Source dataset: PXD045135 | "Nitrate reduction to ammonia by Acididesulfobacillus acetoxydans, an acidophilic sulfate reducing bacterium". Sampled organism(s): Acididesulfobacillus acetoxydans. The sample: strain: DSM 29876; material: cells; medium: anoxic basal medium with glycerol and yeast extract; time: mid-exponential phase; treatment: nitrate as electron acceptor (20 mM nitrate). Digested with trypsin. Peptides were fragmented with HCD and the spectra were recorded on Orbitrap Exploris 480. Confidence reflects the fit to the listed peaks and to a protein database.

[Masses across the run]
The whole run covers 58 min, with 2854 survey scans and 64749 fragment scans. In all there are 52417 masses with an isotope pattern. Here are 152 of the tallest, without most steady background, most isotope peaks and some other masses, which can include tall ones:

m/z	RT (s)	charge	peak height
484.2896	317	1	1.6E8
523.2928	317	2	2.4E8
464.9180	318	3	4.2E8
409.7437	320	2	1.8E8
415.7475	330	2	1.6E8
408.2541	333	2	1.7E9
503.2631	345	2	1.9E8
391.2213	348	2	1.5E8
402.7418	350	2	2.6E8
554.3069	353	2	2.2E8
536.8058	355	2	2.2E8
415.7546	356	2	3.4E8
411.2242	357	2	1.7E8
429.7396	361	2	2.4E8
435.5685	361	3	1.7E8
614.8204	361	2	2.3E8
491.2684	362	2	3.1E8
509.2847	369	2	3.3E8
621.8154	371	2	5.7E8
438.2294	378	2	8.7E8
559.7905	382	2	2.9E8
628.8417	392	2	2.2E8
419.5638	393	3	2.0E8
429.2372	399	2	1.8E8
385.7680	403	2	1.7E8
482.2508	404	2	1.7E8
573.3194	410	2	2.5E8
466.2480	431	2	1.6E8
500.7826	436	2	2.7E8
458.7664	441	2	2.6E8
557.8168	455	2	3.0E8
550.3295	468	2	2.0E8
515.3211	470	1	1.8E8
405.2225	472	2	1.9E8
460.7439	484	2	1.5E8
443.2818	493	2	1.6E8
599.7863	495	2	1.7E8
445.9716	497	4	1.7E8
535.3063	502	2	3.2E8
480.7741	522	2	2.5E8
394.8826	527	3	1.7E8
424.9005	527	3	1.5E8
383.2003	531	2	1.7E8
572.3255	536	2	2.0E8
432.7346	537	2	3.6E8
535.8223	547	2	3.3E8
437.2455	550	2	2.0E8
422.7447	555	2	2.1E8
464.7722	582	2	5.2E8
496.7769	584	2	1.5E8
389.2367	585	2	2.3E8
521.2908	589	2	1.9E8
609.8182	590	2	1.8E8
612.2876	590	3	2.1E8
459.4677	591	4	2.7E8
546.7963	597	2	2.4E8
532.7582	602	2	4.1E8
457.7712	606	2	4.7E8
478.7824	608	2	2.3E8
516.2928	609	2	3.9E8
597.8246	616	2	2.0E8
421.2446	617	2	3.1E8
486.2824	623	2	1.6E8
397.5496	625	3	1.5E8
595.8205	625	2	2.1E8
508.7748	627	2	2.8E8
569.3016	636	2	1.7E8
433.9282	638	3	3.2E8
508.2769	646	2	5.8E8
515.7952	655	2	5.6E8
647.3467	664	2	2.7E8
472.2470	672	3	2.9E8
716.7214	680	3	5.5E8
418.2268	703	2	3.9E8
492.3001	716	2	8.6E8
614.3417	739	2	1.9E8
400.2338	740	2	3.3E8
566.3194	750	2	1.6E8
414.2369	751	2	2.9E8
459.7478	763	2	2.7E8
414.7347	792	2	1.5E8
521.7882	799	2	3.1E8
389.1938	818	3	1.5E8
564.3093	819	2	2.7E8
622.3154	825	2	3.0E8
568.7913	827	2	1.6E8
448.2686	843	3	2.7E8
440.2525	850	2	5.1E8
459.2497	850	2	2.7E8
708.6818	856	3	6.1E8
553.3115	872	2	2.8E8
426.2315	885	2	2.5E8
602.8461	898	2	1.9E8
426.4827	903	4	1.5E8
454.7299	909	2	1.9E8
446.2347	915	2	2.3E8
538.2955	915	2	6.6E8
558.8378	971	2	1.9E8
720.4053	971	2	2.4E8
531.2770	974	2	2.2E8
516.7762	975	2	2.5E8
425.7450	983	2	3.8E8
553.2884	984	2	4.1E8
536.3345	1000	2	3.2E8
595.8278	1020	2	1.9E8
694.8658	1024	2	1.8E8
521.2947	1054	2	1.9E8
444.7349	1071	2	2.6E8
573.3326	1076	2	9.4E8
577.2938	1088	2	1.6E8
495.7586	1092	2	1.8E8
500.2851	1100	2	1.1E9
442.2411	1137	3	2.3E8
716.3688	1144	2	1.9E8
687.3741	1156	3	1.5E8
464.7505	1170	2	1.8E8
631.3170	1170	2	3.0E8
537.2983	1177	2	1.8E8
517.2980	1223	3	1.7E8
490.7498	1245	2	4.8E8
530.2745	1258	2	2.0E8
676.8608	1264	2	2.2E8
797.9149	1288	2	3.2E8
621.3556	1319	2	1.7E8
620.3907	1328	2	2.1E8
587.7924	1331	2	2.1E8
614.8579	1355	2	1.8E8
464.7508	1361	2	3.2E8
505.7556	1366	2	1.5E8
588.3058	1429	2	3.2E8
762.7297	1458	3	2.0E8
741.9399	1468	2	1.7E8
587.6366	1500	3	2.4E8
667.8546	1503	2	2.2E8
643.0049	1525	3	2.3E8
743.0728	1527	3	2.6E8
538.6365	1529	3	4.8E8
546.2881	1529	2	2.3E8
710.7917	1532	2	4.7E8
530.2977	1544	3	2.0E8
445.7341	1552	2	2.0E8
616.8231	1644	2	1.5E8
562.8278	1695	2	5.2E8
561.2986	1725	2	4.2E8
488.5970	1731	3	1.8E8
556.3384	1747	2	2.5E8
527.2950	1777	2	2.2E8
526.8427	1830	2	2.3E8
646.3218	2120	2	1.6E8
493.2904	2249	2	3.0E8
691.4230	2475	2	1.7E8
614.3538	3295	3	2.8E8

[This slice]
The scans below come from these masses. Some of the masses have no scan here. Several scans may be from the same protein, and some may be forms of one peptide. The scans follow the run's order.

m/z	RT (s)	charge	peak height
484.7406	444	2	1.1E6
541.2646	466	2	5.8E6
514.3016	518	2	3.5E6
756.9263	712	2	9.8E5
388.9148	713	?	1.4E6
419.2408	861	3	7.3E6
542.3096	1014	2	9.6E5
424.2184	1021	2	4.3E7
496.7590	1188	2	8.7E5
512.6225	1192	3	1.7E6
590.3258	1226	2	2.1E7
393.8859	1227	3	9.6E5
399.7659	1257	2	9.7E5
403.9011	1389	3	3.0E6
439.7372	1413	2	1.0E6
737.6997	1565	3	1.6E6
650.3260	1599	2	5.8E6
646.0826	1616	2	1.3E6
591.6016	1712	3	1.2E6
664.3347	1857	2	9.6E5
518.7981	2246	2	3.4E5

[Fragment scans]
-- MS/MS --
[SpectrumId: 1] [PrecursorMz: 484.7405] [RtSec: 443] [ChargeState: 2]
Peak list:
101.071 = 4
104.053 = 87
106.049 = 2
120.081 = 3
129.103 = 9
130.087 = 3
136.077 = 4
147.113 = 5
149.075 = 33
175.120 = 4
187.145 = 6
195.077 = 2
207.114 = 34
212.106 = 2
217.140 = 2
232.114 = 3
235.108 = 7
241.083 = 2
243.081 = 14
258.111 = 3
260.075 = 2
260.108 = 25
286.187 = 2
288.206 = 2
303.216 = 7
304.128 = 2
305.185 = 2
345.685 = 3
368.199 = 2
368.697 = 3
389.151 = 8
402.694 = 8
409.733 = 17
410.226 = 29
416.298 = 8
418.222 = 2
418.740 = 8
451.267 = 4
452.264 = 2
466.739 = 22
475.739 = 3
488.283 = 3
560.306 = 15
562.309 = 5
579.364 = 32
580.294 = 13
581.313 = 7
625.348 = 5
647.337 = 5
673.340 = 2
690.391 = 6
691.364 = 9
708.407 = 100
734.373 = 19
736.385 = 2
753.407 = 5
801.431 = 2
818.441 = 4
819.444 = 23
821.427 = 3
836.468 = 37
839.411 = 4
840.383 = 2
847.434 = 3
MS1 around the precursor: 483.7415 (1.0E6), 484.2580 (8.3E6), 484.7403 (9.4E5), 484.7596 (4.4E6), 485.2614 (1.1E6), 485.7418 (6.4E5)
Assignment: SFSSPGTTGK
Confidence: high, 90%
Explained peaks:
imm F: 120.081
y_1-H2O: 129.103
y_1-NH3: 130.087
y_1: 147.113
a_2: 207.114
b_2: 235.108
b_3-H2O: 304.128
y_3: 305.185
precursor-H2O^2+: 475.739
y_6: 560.306
y_7: 647.337
y_8: 734.373

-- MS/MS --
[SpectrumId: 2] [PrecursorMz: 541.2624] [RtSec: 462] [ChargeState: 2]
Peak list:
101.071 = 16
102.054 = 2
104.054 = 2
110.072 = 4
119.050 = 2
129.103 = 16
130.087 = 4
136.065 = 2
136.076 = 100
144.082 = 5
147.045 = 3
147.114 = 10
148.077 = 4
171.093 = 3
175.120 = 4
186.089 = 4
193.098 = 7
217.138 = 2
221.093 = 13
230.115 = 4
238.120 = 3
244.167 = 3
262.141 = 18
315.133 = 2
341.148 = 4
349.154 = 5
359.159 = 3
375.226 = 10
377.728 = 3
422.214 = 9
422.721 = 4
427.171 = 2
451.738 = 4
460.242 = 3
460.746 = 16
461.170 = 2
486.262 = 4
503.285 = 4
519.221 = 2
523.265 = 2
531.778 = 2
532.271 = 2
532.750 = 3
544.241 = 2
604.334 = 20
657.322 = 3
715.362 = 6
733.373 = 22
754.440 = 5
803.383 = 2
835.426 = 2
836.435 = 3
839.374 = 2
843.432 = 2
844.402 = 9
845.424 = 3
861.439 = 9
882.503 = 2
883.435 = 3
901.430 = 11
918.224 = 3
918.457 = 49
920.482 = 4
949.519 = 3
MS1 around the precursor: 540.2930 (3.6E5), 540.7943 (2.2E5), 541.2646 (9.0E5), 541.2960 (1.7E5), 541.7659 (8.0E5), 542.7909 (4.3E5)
Assignment: YGQETQIDK
Confidence: very high, 99%
Explained peaks:
imm Q: 101.071
y_1-H2O: 129.103
y_1-NH3: 130.087
imm Y: 136.076
y_1: 147.114
int. GQ: 186.089
a_2: 193.098
b_2: 221.093
int. TQ: 230.115
y_2: 262.141
int. GQE: 315.133
int. QET-H2O: 341.148
b_3: 349.154
int. QET: 359.159
y_3: 375.226
y_7-H2O^2+: 422.214
b_4-NH3: 461.170
y_4-NH3: 486.262
y_4: 503.285
precursor-NH3^2+: 532.750
y_5: 604.334
y_6-H2O: 715.362
y_6: 733.373
y_7-H2O: 843.432
y_7-NH3: 844.402
y_7: 861.439
y_8-NH3: 901.430
y_8: 918.457

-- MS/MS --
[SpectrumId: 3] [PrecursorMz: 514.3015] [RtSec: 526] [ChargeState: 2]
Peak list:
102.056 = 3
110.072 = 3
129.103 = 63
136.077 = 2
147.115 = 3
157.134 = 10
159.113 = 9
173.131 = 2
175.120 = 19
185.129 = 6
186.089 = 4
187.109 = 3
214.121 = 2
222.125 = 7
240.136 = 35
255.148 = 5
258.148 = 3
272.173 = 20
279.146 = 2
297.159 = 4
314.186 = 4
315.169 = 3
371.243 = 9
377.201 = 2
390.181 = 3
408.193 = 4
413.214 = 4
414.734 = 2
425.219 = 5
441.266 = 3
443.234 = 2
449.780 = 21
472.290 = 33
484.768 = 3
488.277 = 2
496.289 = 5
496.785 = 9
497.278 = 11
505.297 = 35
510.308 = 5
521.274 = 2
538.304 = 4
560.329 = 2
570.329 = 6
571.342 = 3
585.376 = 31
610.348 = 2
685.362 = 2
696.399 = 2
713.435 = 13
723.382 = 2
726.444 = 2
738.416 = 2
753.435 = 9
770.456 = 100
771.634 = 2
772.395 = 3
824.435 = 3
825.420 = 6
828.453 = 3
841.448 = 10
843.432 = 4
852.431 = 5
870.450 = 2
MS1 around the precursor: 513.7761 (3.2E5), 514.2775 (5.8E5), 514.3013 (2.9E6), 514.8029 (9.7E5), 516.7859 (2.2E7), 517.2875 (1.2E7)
Assignment: EKGQLTVPR
Confidence: very high, 99%
Explained peaks:
a_1: 102.056
y_1: 175.120
int. GQ: 186.089
b_2-H2O: 240.136
y_2-NH3: 255.148
b_2: 258.148
y_2: 272.173
b_3-H2O: 297.159
int. KGQ: 314.186
b_3: 315.169
y_3: 371.243
b_4-H2O: 425.219
y_8-NH3^2+: 441.266
y_8^2+: 449.780
y_4: 472.290
precursor-H2O^2+: 505.297
b_5-H2O: 538.304
y_5: 585.376
y_6: 713.435
b_7-H2O: 738.416
y_7-NH3: 753.435
y_7: 770.456

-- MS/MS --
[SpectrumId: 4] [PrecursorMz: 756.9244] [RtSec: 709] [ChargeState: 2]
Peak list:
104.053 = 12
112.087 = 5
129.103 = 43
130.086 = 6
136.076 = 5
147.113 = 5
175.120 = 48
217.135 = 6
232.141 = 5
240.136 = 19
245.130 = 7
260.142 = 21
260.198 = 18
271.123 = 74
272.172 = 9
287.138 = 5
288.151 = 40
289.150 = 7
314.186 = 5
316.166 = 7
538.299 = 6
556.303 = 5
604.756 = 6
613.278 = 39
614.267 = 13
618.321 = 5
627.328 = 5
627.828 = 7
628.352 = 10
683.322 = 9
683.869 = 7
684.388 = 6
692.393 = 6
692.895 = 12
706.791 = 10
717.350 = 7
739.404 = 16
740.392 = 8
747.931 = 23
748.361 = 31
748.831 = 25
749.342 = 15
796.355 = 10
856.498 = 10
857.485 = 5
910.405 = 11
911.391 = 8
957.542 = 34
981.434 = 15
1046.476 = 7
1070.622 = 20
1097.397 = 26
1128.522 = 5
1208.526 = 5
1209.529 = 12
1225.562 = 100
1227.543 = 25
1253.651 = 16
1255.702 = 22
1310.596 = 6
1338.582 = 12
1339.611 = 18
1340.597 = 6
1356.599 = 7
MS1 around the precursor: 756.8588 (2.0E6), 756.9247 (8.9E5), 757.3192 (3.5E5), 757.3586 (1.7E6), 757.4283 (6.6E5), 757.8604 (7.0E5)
Relative to scan 3, the neutral mass is about 485.25 Da heavier. Moved by the same mass, divided by the ion's charge: scan 3's y_3 to 856.498 (y_7 here), y_4 to 957.542 (y_8 here), y_5 to 1070.622 (y_9 here), y_7 to 1255.702 (y_11 here), y_8^2+ to 692.393 (y_12^2+ here).
Assignment: EKGQLTVPREDLK
Confidence: very high, 99%
Explained peaks:
imm R-NH3: 112.087
y_1-H2O: 129.103
y_1-NH3: 130.086
y_1: 147.113
b_2-H2O: 240.136
y_2: 260.198
b_5-H2O: 538.299
b_5: 556.303
b_11-H2O^2+: 618.321
b_11^2+: 627.328
b_11^2+ isotope: 627.828
y_11^2+: 628.352
b_12^2+: 683.869
y_12^2+: 692.393
b_7-NH3: 739.404
y_6-NH3: 740.392
precursor-H2O^2+: 747.931
y_7: 856.498
y_8: 957.542
y_9: 1070.622
b_11: 1253.651
y_11: 1255.702
Probable co-eluting peptide: MRPFANGQGSYER, 2+, precursor 756.86. Ions: y_1 175.120, b_2 288.151, b_6 717.350, y_7 796.355, y_8 910.405, y_9 981.434, y_11 1225.562

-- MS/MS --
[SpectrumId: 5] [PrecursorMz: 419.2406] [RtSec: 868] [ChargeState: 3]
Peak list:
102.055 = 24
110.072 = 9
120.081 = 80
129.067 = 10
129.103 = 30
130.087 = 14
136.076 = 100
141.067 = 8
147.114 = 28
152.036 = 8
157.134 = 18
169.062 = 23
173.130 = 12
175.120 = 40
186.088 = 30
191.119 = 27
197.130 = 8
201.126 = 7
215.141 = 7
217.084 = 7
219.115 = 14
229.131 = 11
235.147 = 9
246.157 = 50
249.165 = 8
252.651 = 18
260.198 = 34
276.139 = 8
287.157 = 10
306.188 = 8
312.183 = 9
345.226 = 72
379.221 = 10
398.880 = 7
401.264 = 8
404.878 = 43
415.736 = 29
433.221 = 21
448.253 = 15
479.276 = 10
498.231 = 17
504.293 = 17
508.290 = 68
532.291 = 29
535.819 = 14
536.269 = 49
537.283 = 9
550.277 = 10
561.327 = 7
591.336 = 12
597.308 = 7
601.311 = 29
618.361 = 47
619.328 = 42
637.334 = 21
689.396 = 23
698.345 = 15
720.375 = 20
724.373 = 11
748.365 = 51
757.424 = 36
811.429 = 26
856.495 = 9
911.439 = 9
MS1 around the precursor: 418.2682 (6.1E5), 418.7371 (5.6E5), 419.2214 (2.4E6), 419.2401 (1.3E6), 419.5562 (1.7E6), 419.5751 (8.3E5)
Against scan 4, this peptide measures about 257.13 Da lighter. Shared peaks include scan 4's y_1, y_2 and y_7.
Assignment: GQLTVPREDLK
Confidence: very high, 99%
Explained peaks:
imm E: 102.055
y_1-H2O: 129.103
y_1-NH3: 130.087
y_1: 147.114
b_2-NH3: 169.062
b_2: 186.088
y_2: 260.198
y_6^2+: 379.221
y_8^2+: 479.276
y_9^2+: 535.819
y_10-NH3^2+: 591.336
y_6: 757.424
y_7: 856.495
Probable co-eluting peptide: FREVSEYVAR, 3+, precursor 419.22. Ions: y_1 175.120, y_2 246.157, y_3 345.226, b_3 433.221, y_4 508.290, b_4 532.291, b_5 619.328, y_5 637.334, b_6 748.365

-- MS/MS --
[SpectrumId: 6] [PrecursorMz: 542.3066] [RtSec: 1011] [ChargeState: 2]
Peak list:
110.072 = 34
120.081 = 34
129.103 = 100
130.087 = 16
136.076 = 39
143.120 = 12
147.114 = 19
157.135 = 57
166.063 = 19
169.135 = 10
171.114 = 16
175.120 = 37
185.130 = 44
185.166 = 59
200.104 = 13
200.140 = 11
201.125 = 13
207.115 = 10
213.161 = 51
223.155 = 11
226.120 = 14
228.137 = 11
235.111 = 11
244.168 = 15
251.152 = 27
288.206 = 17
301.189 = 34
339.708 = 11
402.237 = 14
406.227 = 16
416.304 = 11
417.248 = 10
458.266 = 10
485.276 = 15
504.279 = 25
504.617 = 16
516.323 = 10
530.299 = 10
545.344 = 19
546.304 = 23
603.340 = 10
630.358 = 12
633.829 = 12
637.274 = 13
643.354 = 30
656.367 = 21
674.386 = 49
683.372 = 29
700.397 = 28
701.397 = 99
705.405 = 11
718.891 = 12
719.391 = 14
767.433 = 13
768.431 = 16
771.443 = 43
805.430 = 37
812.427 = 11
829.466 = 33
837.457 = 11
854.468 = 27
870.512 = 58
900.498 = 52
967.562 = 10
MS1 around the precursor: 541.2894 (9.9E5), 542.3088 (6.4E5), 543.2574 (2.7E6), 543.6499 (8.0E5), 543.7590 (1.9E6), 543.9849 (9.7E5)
Assignment: unidentified

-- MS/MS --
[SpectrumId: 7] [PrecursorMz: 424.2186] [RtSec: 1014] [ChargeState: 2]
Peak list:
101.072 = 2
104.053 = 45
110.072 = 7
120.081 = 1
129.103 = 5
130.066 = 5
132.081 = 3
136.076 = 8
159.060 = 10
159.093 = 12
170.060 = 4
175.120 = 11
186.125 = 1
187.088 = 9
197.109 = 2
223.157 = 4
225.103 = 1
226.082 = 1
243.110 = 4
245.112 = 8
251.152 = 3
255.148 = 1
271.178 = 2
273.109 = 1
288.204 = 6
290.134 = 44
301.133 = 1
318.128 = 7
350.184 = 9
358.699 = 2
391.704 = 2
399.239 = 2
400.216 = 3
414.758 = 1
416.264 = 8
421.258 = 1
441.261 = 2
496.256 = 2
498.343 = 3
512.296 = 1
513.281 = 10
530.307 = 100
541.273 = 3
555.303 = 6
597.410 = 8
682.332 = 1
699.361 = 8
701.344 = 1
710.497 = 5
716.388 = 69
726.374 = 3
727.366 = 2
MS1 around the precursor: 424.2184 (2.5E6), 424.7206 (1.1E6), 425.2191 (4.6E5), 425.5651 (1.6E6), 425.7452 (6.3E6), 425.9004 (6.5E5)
Assignment: unassigned

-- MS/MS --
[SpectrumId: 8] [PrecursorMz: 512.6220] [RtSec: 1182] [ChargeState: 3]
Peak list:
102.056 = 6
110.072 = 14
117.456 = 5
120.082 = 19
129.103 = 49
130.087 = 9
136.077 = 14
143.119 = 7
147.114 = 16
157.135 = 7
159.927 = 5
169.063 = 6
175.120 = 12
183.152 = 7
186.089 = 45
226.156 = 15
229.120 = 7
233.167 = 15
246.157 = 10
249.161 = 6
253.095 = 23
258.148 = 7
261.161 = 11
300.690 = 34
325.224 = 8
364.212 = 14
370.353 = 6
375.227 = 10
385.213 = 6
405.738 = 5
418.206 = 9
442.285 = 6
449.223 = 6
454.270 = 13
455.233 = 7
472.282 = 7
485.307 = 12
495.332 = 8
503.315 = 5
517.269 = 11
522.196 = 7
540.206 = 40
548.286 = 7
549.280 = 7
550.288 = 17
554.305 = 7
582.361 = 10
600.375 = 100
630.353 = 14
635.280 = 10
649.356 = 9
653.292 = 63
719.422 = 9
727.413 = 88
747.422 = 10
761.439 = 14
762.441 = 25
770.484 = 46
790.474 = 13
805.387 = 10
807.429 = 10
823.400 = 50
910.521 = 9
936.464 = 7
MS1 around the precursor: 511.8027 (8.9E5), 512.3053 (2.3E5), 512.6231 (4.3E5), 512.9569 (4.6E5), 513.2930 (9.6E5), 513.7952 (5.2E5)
Assignment: DHSAELLGIPKVEK
Confidence: very high, 99%
Explained peaks:
imm E: 102.056
imm H: 110.072
y_1-H2O: 129.103
y_1-NH3: 130.087
y_1: 147.114
int. PK: 226.156
int. VE: 229.120
b_2: 253.095
y_2-H2O: 258.148
y_5^2+: 300.690
int. PKV: 325.224
y_3: 375.227
y_8^2+: 442.285
int. PKVE: 454.270
y_4-H2O: 485.307
y_4: 503.315
b_10^2+: 517.269
b_5-H2O: 522.196
b_5: 540.206
y_5-H2O: 582.361
y_5: 600.375
b_6-H2O: 635.280
b_6: 653.292
y_7: 770.484
b_8-H2O: 805.387
b_8: 823.400
b_9: 936.464

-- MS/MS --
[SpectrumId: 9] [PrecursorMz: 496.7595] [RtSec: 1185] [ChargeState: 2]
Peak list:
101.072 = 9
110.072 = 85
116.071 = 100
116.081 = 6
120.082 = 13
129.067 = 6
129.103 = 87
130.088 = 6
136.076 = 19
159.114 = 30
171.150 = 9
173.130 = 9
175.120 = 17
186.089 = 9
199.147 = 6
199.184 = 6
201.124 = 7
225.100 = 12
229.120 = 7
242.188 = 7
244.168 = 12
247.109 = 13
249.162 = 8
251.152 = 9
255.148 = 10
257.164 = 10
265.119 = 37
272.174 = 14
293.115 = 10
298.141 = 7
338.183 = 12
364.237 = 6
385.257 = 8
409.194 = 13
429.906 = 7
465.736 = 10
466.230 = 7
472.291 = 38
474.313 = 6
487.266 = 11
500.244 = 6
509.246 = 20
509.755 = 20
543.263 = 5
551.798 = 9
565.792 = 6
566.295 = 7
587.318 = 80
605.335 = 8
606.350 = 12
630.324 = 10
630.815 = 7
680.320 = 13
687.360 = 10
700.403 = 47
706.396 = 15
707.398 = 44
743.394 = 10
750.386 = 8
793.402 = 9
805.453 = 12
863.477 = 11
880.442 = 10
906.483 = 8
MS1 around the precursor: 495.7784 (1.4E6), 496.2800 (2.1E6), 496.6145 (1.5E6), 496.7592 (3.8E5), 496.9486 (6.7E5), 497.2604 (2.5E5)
Assignment: EYIDSLPR
Confidence: very high, 99%
Explained peaks:
imm Y: 136.076
y_1: 175.120
y_2-NH3: 255.148
a_2: 265.119
y_2: 272.174
b_2: 293.115
y_3: 385.257
y_4: 472.291
y_5: 587.318
y_6: 700.403

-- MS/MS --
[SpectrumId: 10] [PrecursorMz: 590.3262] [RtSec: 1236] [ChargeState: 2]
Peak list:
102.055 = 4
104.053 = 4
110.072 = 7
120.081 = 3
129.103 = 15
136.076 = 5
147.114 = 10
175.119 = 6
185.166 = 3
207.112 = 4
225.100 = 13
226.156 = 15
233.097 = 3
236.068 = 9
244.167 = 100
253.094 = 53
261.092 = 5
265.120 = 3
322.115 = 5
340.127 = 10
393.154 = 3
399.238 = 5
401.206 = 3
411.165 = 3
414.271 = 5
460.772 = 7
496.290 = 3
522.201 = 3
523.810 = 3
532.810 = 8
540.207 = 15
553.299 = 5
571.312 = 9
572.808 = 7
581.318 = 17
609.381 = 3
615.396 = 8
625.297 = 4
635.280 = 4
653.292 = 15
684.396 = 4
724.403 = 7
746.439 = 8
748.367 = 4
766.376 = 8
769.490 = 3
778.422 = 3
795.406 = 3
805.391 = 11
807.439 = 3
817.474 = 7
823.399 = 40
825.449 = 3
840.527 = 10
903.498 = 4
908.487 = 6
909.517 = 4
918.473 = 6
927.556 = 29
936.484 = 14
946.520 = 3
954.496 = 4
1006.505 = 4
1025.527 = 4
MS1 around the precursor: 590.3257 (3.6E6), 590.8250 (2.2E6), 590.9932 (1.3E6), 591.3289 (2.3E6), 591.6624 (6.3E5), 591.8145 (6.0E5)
Against scan 8, this peptide measures about 356.21 Da lighter. Recurring here: that scan's b_2, b_5, b_6, b_8, b_9 and y_1. Shifted by that mass: scan 8's y_5 to 244.167 (y_2 here), y_7 to 414.271 (y_4 here).
Assignment: DHSAELLGIPK
Confidence: very high, 99%
Explained peaks:
imm E: 102.055
imm H: 110.072
y_1-H2O: 129.103
y_1: 147.114
a_2: 225.100
y_2-H2O: 226.156
y_2: 244.167
b_2: 253.094
b_3-H2O: 322.115
b_3: 340.127
b_4-H2O: 393.154
int. SAEL: 401.206
b_4: 411.165
y_4: 414.271
b_5-H2O: 522.201
y_10-H2O^2+: 523.810
y_10^2+: 532.810
b_5: 540.207
precursor-H2O^2+: 581.318
a_6: 625.297
b_6-H2O: 635.280
b_6: 653.292
b_7-H2O: 748.367
b_7: 766.376
y_7: 769.490
a_8: 795.406
b_8-H2O: 805.391
b_8: 823.399
y_8: 840.527
a_9: 908.487
b_9-H2O: 918.473
y_9: 927.556
b_9: 936.484
Probable co-eluting peptide: RIEPLDTEAMAQIRK, 3+, precursor 590.99. Ions: b_3 399.238, b_4 496.290, y_5 615.396, b_6 724.403, y_6 746.439, y_7 817.474, b_7 825.449, y_8 946.520, b_8 954.496, b_9 1025.527

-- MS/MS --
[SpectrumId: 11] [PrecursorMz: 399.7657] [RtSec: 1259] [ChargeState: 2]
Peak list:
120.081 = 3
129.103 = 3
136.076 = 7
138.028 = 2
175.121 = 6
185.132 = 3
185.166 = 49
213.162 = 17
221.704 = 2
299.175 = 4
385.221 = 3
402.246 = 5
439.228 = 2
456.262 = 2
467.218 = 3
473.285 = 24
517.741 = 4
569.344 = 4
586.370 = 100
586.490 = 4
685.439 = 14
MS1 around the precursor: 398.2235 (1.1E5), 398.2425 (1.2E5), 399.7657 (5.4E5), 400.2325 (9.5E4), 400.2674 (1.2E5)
Assignment: LVLANLR
Confidence: very high, 99%
Explained peaks:
y_1: 175.121
a_2: 185.166
b_2: 213.162
int. LAN: 299.175
y_3-NH3: 385.221
y_3: 402.246
y_4-NH3: 456.262
y_4: 473.285
y_5-NH3: 569.344
y_5: 586.370
y_6: 685.439

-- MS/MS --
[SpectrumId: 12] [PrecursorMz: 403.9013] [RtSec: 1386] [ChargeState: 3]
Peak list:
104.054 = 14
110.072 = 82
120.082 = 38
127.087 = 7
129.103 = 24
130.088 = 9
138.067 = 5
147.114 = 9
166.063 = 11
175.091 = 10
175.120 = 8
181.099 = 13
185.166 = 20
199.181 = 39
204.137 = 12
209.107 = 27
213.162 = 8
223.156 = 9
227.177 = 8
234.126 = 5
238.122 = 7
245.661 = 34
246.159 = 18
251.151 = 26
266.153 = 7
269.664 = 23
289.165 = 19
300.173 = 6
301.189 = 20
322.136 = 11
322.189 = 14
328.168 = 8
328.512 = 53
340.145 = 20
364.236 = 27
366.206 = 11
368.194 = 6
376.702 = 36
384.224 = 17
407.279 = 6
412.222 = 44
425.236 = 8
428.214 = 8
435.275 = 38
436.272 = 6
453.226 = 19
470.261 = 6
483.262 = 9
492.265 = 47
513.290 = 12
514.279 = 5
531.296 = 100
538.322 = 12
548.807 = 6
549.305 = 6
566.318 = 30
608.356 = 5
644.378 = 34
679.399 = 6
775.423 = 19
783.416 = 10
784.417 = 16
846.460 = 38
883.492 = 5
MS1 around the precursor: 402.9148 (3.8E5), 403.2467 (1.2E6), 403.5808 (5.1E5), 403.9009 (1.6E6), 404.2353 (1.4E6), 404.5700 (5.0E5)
Assignment: LLHAMIFT[Dehydrated]PGK
Confidence: high, 90%
Explained peaks:
imm M: 104.054
imm H: 110.072
imm F: 120.082
y_1-H2O: 129.103
y_1-NH3: 130.088
y_1: 147.114
int. T[Dehydrated]P: 181.099
a_2: 199.181
y_2: 204.137
int. HA: 209.107
int. LH-CO: 223.156
b_2: 227.177
int. T[Dehydrated]PG: 238.122
int. LH: 251.151
y_5^2+: 266.153
y_3: 301.189
int. LHA: 322.189
int. FT[Dehydrated]P: 328.168
y_9^3+: 328.512
int. HAM: 340.145
b_3: 364.236
y_10^3+: 366.206
y_4: 384.224
a_4: 407.279
b_4: 435.275
y_9-H2O^2+: 483.262
y_9^2+: 492.265
y_5-H2O: 513.290
y_5: 531.296
a_5: 538.322
y_10^2+: 548.807
y_10^2+ isotope: 549.305
b_5: 566.318
y_6: 644.378
b_6: 679.399
y_7: 775.423
y_8: 846.460

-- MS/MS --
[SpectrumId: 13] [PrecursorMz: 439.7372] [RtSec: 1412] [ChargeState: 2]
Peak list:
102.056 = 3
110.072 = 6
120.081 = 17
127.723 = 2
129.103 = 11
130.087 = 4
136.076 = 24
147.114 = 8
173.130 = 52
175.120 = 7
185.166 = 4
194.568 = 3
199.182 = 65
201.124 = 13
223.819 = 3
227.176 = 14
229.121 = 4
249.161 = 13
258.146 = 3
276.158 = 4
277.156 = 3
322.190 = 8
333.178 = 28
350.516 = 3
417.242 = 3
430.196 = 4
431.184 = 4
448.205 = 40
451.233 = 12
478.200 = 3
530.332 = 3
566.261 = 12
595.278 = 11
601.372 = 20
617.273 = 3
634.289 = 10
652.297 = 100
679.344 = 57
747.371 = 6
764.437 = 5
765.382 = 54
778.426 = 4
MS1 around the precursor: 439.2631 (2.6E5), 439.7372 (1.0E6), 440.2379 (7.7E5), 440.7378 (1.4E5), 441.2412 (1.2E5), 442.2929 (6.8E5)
Assignment: ILGFN[Deamidated]GEK
Confidence: very high, 99%
Explained peaks:
imm E: 102.056
imm F: 120.081
y_1-H2O: 129.103
y_1-NH3: 130.087
y_1: 147.114
a_2: 199.182
b_2: 227.176
y_2-H2O: 258.146
y_2: 276.158
y_3: 333.178
y_4-H2O: 430.196
y_4-NH3: 431.184
y_4: 448.205
y_5: 595.278
y_6-H2O: 634.289
y_6: 652.297
y_7-H2O: 747.371
y_7: 765.382

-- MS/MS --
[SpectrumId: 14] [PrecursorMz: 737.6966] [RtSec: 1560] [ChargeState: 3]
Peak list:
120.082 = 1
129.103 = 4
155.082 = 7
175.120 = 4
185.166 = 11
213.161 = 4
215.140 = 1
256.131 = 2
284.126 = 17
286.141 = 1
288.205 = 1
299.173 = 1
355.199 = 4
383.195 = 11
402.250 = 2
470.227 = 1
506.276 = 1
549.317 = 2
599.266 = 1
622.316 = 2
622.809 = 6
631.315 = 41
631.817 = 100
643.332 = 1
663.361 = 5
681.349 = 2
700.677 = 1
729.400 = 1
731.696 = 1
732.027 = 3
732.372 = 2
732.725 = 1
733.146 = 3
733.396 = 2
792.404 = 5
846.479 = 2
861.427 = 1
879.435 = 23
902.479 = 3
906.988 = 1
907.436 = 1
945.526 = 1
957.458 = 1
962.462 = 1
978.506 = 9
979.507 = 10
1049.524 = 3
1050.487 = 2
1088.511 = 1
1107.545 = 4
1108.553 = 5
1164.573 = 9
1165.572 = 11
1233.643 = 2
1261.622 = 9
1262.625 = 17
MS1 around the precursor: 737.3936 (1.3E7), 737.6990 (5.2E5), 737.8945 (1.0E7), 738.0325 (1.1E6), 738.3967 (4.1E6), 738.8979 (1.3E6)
Assignment: IGQVFRDQFGTGFDHTVMR
Confidence: high, 90%
Explained peaks:
imm F: 120.082
y_1: 175.120
b_3: 299.173
y_4: 506.276
y_5: 643.332
precursor-H2O^3+: 731.696
precursor-NH3^3+: 732.027
y_15^2+: 907.436
y_8: 962.462
y_18^2+: 1049.524
Probable co-eluting peptide: LVPGEVSENFNIR, 2+, precursor 737.39. Ions: b_2 213.161, y_2 288.205, y_3 402.250, y_4 549.317, y_5 663.361, y_6 792.404, y_7 879.435, y_8 978.506, y_9 1107.545, y_10 1164.573, y_11 1261.622

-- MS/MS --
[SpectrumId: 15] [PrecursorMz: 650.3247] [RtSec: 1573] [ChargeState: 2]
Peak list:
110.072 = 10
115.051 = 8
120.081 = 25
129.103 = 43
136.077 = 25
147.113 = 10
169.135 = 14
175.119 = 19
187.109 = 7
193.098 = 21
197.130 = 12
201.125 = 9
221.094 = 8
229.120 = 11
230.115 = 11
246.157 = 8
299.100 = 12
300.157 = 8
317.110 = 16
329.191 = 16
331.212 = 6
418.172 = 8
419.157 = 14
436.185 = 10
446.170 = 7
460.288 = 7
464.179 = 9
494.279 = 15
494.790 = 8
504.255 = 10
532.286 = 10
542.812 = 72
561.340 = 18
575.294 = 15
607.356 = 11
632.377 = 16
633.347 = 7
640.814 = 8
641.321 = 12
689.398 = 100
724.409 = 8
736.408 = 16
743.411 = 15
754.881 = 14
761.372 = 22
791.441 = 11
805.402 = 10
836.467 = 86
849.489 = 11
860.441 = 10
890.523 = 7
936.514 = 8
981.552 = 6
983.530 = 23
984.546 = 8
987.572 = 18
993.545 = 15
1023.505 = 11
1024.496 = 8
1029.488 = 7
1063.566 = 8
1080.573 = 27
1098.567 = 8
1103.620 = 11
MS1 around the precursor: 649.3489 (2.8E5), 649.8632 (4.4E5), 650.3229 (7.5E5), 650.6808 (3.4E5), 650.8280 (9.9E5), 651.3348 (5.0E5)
Assignment: GGSDFFGATTIAR
Confidence: very high, 99%
Explained peaks:
b_2: 115.051
imm F: 120.081
y_1: 175.119
int. GAT: 230.115
y_2: 246.157
b_4-H2O: 299.100
b_4: 317.110
a_5: 436.185
b_5-H2O: 446.170
y_4: 460.288
b_5: 464.179
y_5: 561.340
y_6: 632.377
precursor-H2O^2+: 641.321
y_7: 689.398
y_8: 836.467
y_9: 983.530
y_10: 1098.567
Probable co-eluting peptide: GYSGSLELYGVR, 2+, precursor 650.83. Ions: b_2 221.094, y_3 331.212, y_5 607.356, y_7 849.489, y_8 936.514, y_9 993.545, y_10 1080.573

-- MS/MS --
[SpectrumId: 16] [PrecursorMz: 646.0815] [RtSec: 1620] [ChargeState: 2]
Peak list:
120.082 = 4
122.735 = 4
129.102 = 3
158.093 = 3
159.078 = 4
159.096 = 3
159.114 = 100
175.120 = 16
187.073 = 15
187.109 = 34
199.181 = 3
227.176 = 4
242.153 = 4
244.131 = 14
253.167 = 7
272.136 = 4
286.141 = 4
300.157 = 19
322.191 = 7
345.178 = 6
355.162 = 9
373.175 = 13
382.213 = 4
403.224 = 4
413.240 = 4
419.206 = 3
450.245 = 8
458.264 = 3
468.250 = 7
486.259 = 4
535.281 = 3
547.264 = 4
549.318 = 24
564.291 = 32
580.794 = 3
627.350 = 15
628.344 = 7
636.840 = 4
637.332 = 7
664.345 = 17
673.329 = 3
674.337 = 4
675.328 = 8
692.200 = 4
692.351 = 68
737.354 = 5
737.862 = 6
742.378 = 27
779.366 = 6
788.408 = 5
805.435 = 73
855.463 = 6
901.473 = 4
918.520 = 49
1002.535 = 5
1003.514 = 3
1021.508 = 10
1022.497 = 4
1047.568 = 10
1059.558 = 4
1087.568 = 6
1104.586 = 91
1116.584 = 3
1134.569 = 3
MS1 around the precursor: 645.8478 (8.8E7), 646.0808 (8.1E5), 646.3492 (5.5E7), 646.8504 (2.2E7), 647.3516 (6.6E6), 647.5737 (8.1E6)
Assignment: no peptide assigned
Seems to contain ions of: SVGELLQNQFR, 2+, precursor 645.85. Ions: y_1 175.120, b_2 187.109, b_3 244.131, y_3 450.245, b_5 486.259, y_4 564.291, y_5 692.351, y_6 805.435, y_7 918.520, y_9 1104.586

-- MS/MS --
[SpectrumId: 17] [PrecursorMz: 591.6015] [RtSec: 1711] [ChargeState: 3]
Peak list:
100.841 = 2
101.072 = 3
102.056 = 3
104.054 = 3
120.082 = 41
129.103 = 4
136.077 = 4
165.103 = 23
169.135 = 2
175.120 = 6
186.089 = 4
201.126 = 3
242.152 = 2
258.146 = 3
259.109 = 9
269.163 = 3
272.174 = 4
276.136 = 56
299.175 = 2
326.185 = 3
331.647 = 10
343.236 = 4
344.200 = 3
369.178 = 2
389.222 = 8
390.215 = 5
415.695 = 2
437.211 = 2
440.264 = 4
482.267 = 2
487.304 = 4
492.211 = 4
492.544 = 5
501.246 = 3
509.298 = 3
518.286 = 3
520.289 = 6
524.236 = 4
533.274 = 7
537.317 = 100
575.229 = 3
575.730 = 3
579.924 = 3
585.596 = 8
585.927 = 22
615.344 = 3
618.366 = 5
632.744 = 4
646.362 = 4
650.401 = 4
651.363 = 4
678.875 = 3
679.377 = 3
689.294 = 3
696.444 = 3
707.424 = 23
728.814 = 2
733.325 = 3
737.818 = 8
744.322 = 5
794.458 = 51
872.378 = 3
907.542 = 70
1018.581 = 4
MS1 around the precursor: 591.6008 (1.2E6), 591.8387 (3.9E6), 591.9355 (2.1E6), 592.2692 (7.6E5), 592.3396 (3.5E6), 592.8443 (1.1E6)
Assignment: QGLPLDAPAGAGYSMMR + a calcium ion in place of two protons (+37.947 Da) (site open)
Confidence: low, 40%
Explained peaks:
a_1: 101.072
imm M: 104.054
imm Y: 136.077
y_1: 175.120
b_2: 186.089
b_3: 299.175
y_3: 437.211
y_14^3+: 492.211
y_14^3+ isotope: 492.544
y_4: 524.236
precursor-H2O^3+: 585.596
precursor-NH3^3+: 585.927
y_12^2+: 632.744
y_13^2+: 689.294
y_14-H2O^2+: 728.814
b_7: 733.325
y_14^2+: 737.818
y_6: 744.322
y_8: 872.378

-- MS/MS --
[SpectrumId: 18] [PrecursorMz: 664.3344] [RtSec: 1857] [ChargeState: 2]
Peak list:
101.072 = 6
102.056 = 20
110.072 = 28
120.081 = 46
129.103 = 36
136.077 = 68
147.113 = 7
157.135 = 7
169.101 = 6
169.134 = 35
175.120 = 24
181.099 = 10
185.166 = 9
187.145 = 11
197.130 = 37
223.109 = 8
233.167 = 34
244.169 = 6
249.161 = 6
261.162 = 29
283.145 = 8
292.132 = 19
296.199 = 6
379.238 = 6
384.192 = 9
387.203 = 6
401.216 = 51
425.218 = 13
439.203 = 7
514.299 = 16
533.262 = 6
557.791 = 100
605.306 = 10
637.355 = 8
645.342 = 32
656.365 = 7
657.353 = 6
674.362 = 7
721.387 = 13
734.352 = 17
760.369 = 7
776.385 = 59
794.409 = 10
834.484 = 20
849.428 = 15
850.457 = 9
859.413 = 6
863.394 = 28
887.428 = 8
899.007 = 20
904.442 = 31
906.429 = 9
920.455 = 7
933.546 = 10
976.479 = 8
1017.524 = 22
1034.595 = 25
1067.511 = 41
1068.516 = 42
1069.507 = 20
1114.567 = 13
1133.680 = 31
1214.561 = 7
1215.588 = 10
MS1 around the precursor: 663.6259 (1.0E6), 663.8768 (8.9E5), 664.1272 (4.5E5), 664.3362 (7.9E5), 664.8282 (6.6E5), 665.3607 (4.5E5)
Assignment: IFYQMMIPER
Confidence: very high, 99%
Explained peaks:
imm Q: 101.072
imm E: 102.056
imm F: 120.081
imm Y: 136.077
y_1: 175.120
a_2: 233.167
b_2: 261.162
y_3-NH3: 384.192
y_3: 401.216
int. FYQ: 439.203
y_4: 514.299
y_5: 645.342
y_6: 776.385
y_7: 904.442
y_8: 1067.511
y_8 isotope: 1068.516

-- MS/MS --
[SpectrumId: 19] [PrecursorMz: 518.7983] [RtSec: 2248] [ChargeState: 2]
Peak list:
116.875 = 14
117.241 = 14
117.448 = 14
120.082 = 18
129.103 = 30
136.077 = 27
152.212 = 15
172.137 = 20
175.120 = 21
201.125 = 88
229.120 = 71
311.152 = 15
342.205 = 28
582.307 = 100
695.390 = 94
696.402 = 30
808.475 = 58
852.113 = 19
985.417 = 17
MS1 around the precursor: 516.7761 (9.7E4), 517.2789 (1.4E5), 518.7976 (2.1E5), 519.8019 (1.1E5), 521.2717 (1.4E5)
Assignment: DLLLYFPR
Confidence: very high, 99%
Explained peaks:
imm F: 120.082
imm Y: 136.077
y_1: 175.120
a_2: 201.125
b_2: 229.120
b_3: 342.205
y_4: 582.307
y_5: 695.390
y_6: 808.475

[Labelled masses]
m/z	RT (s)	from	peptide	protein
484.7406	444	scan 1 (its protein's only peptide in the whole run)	SFSSPGTTGK	DUF5317 domain-containing protein (A0A8S0WDT2) (rests on one peptide)
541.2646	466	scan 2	YGQETQIDK	Methylenetetrahydrofolate reductase (A0A8S0X389)
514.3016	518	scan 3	EKGQLTVPR	Probable transcriptional regulatory protein DEACI_2344 (A0A8S0XXE8)
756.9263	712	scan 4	EKGQLTVPREDLK	Probable transcriptional regulatory protein DEACI_2344 (A0A8S0XXE8)
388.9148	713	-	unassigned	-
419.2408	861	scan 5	GQLTVPREDLK	Probable transcriptional regulatory protein DEACI_2344 (A0A8S0XXE8)
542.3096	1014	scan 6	unassigned	-
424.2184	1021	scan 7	unassigned	-
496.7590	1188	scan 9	EYIDSLPR	Sugar transferase (A0A8S0Y4P5)
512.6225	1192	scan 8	DHSAELLGIPKVEK	Methylenetetrahydrofolate reductase (A0A8S0X389)
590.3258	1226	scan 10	DHSAELLGIPK	Methylenetetrahydrofolate reductase (A0A8S0X389)
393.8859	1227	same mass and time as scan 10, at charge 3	DHSAELLGIPK	Methylenetetrahydrofolate reductase (A0A8S0X389)
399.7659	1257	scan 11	LVLANLR	ATP-dependent DNA helicase RecG (A0A8S0WHJ0)
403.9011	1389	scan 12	LLHAMIFT[Dehydrated]PGK	Methylenetetrahydrofolate reductase (A0A8S0X389)
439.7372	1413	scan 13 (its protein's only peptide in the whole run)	ILGFN[Deamidated]GEK	4Fe-4S ferredoxin-type iron-sulfur binding domain profile (A0A8S0W1V9) (rests on one peptide)
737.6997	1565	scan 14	IGQVFRDQFGTGFDHTVMR	Sugar transferase (A0A8S0Y4P5)
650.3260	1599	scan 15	GGSDFFGATTIAR	Acyl-CoA dehydrogenase (A0A8S0W842)
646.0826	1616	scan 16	unassigned	-
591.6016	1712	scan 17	QGLPLDAPAGAGYSMMR + a calcium ion in place of two protons (+37.947 Da) (site open) (only a guess)	Methylenetetrahydrofolate reductase (A0A8S0X389), if the peptide is right
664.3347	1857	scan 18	IFYQMMIPER	Acyl-CoA dehydrogenase (A0A8S0W842)
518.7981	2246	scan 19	DLLLYFPR	ATP-dependent DNA helicase RecG (A0A8S0WHJ0)

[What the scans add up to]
- Scans 2, 8, 10 and 12: 4 peptides of Methylenetetrahydrofolate reductase (DEACI_0514, A0A8S0X389). These scans cover residues 367-377, 467-475 and 499-512 of its 517 residues. Scan 17 may belong here too.
- Scans 3, 4 and 5: 3 peptides of Probable transcriptional regulatory protein DEACI_2344 (DEACI_2344, A0A8S0XXE8). These scans cover residues 136-148 of its 250 residues.
- Scans 9 and 14: 2 peptides of Sugar transferase (DEACI_2093, A0A8S0Y4P5). These scans cover residues 61-68 and 282-300 of its 311 residues.
- Scans 11 and 19: 2 peptides of ATP-dependent DNA helicase RecG (DEACI_0849, A0A8S0WHJ0). These scans cover residues 6-12 and 181-188 of its 819 residues.
- Scans 15 and 18: 2 peptides of Acyl-CoA dehydrogenase (DEACI_0560, A0A8S0W842). These scans cover residues 132-144 and 236-245 of its 412 residues.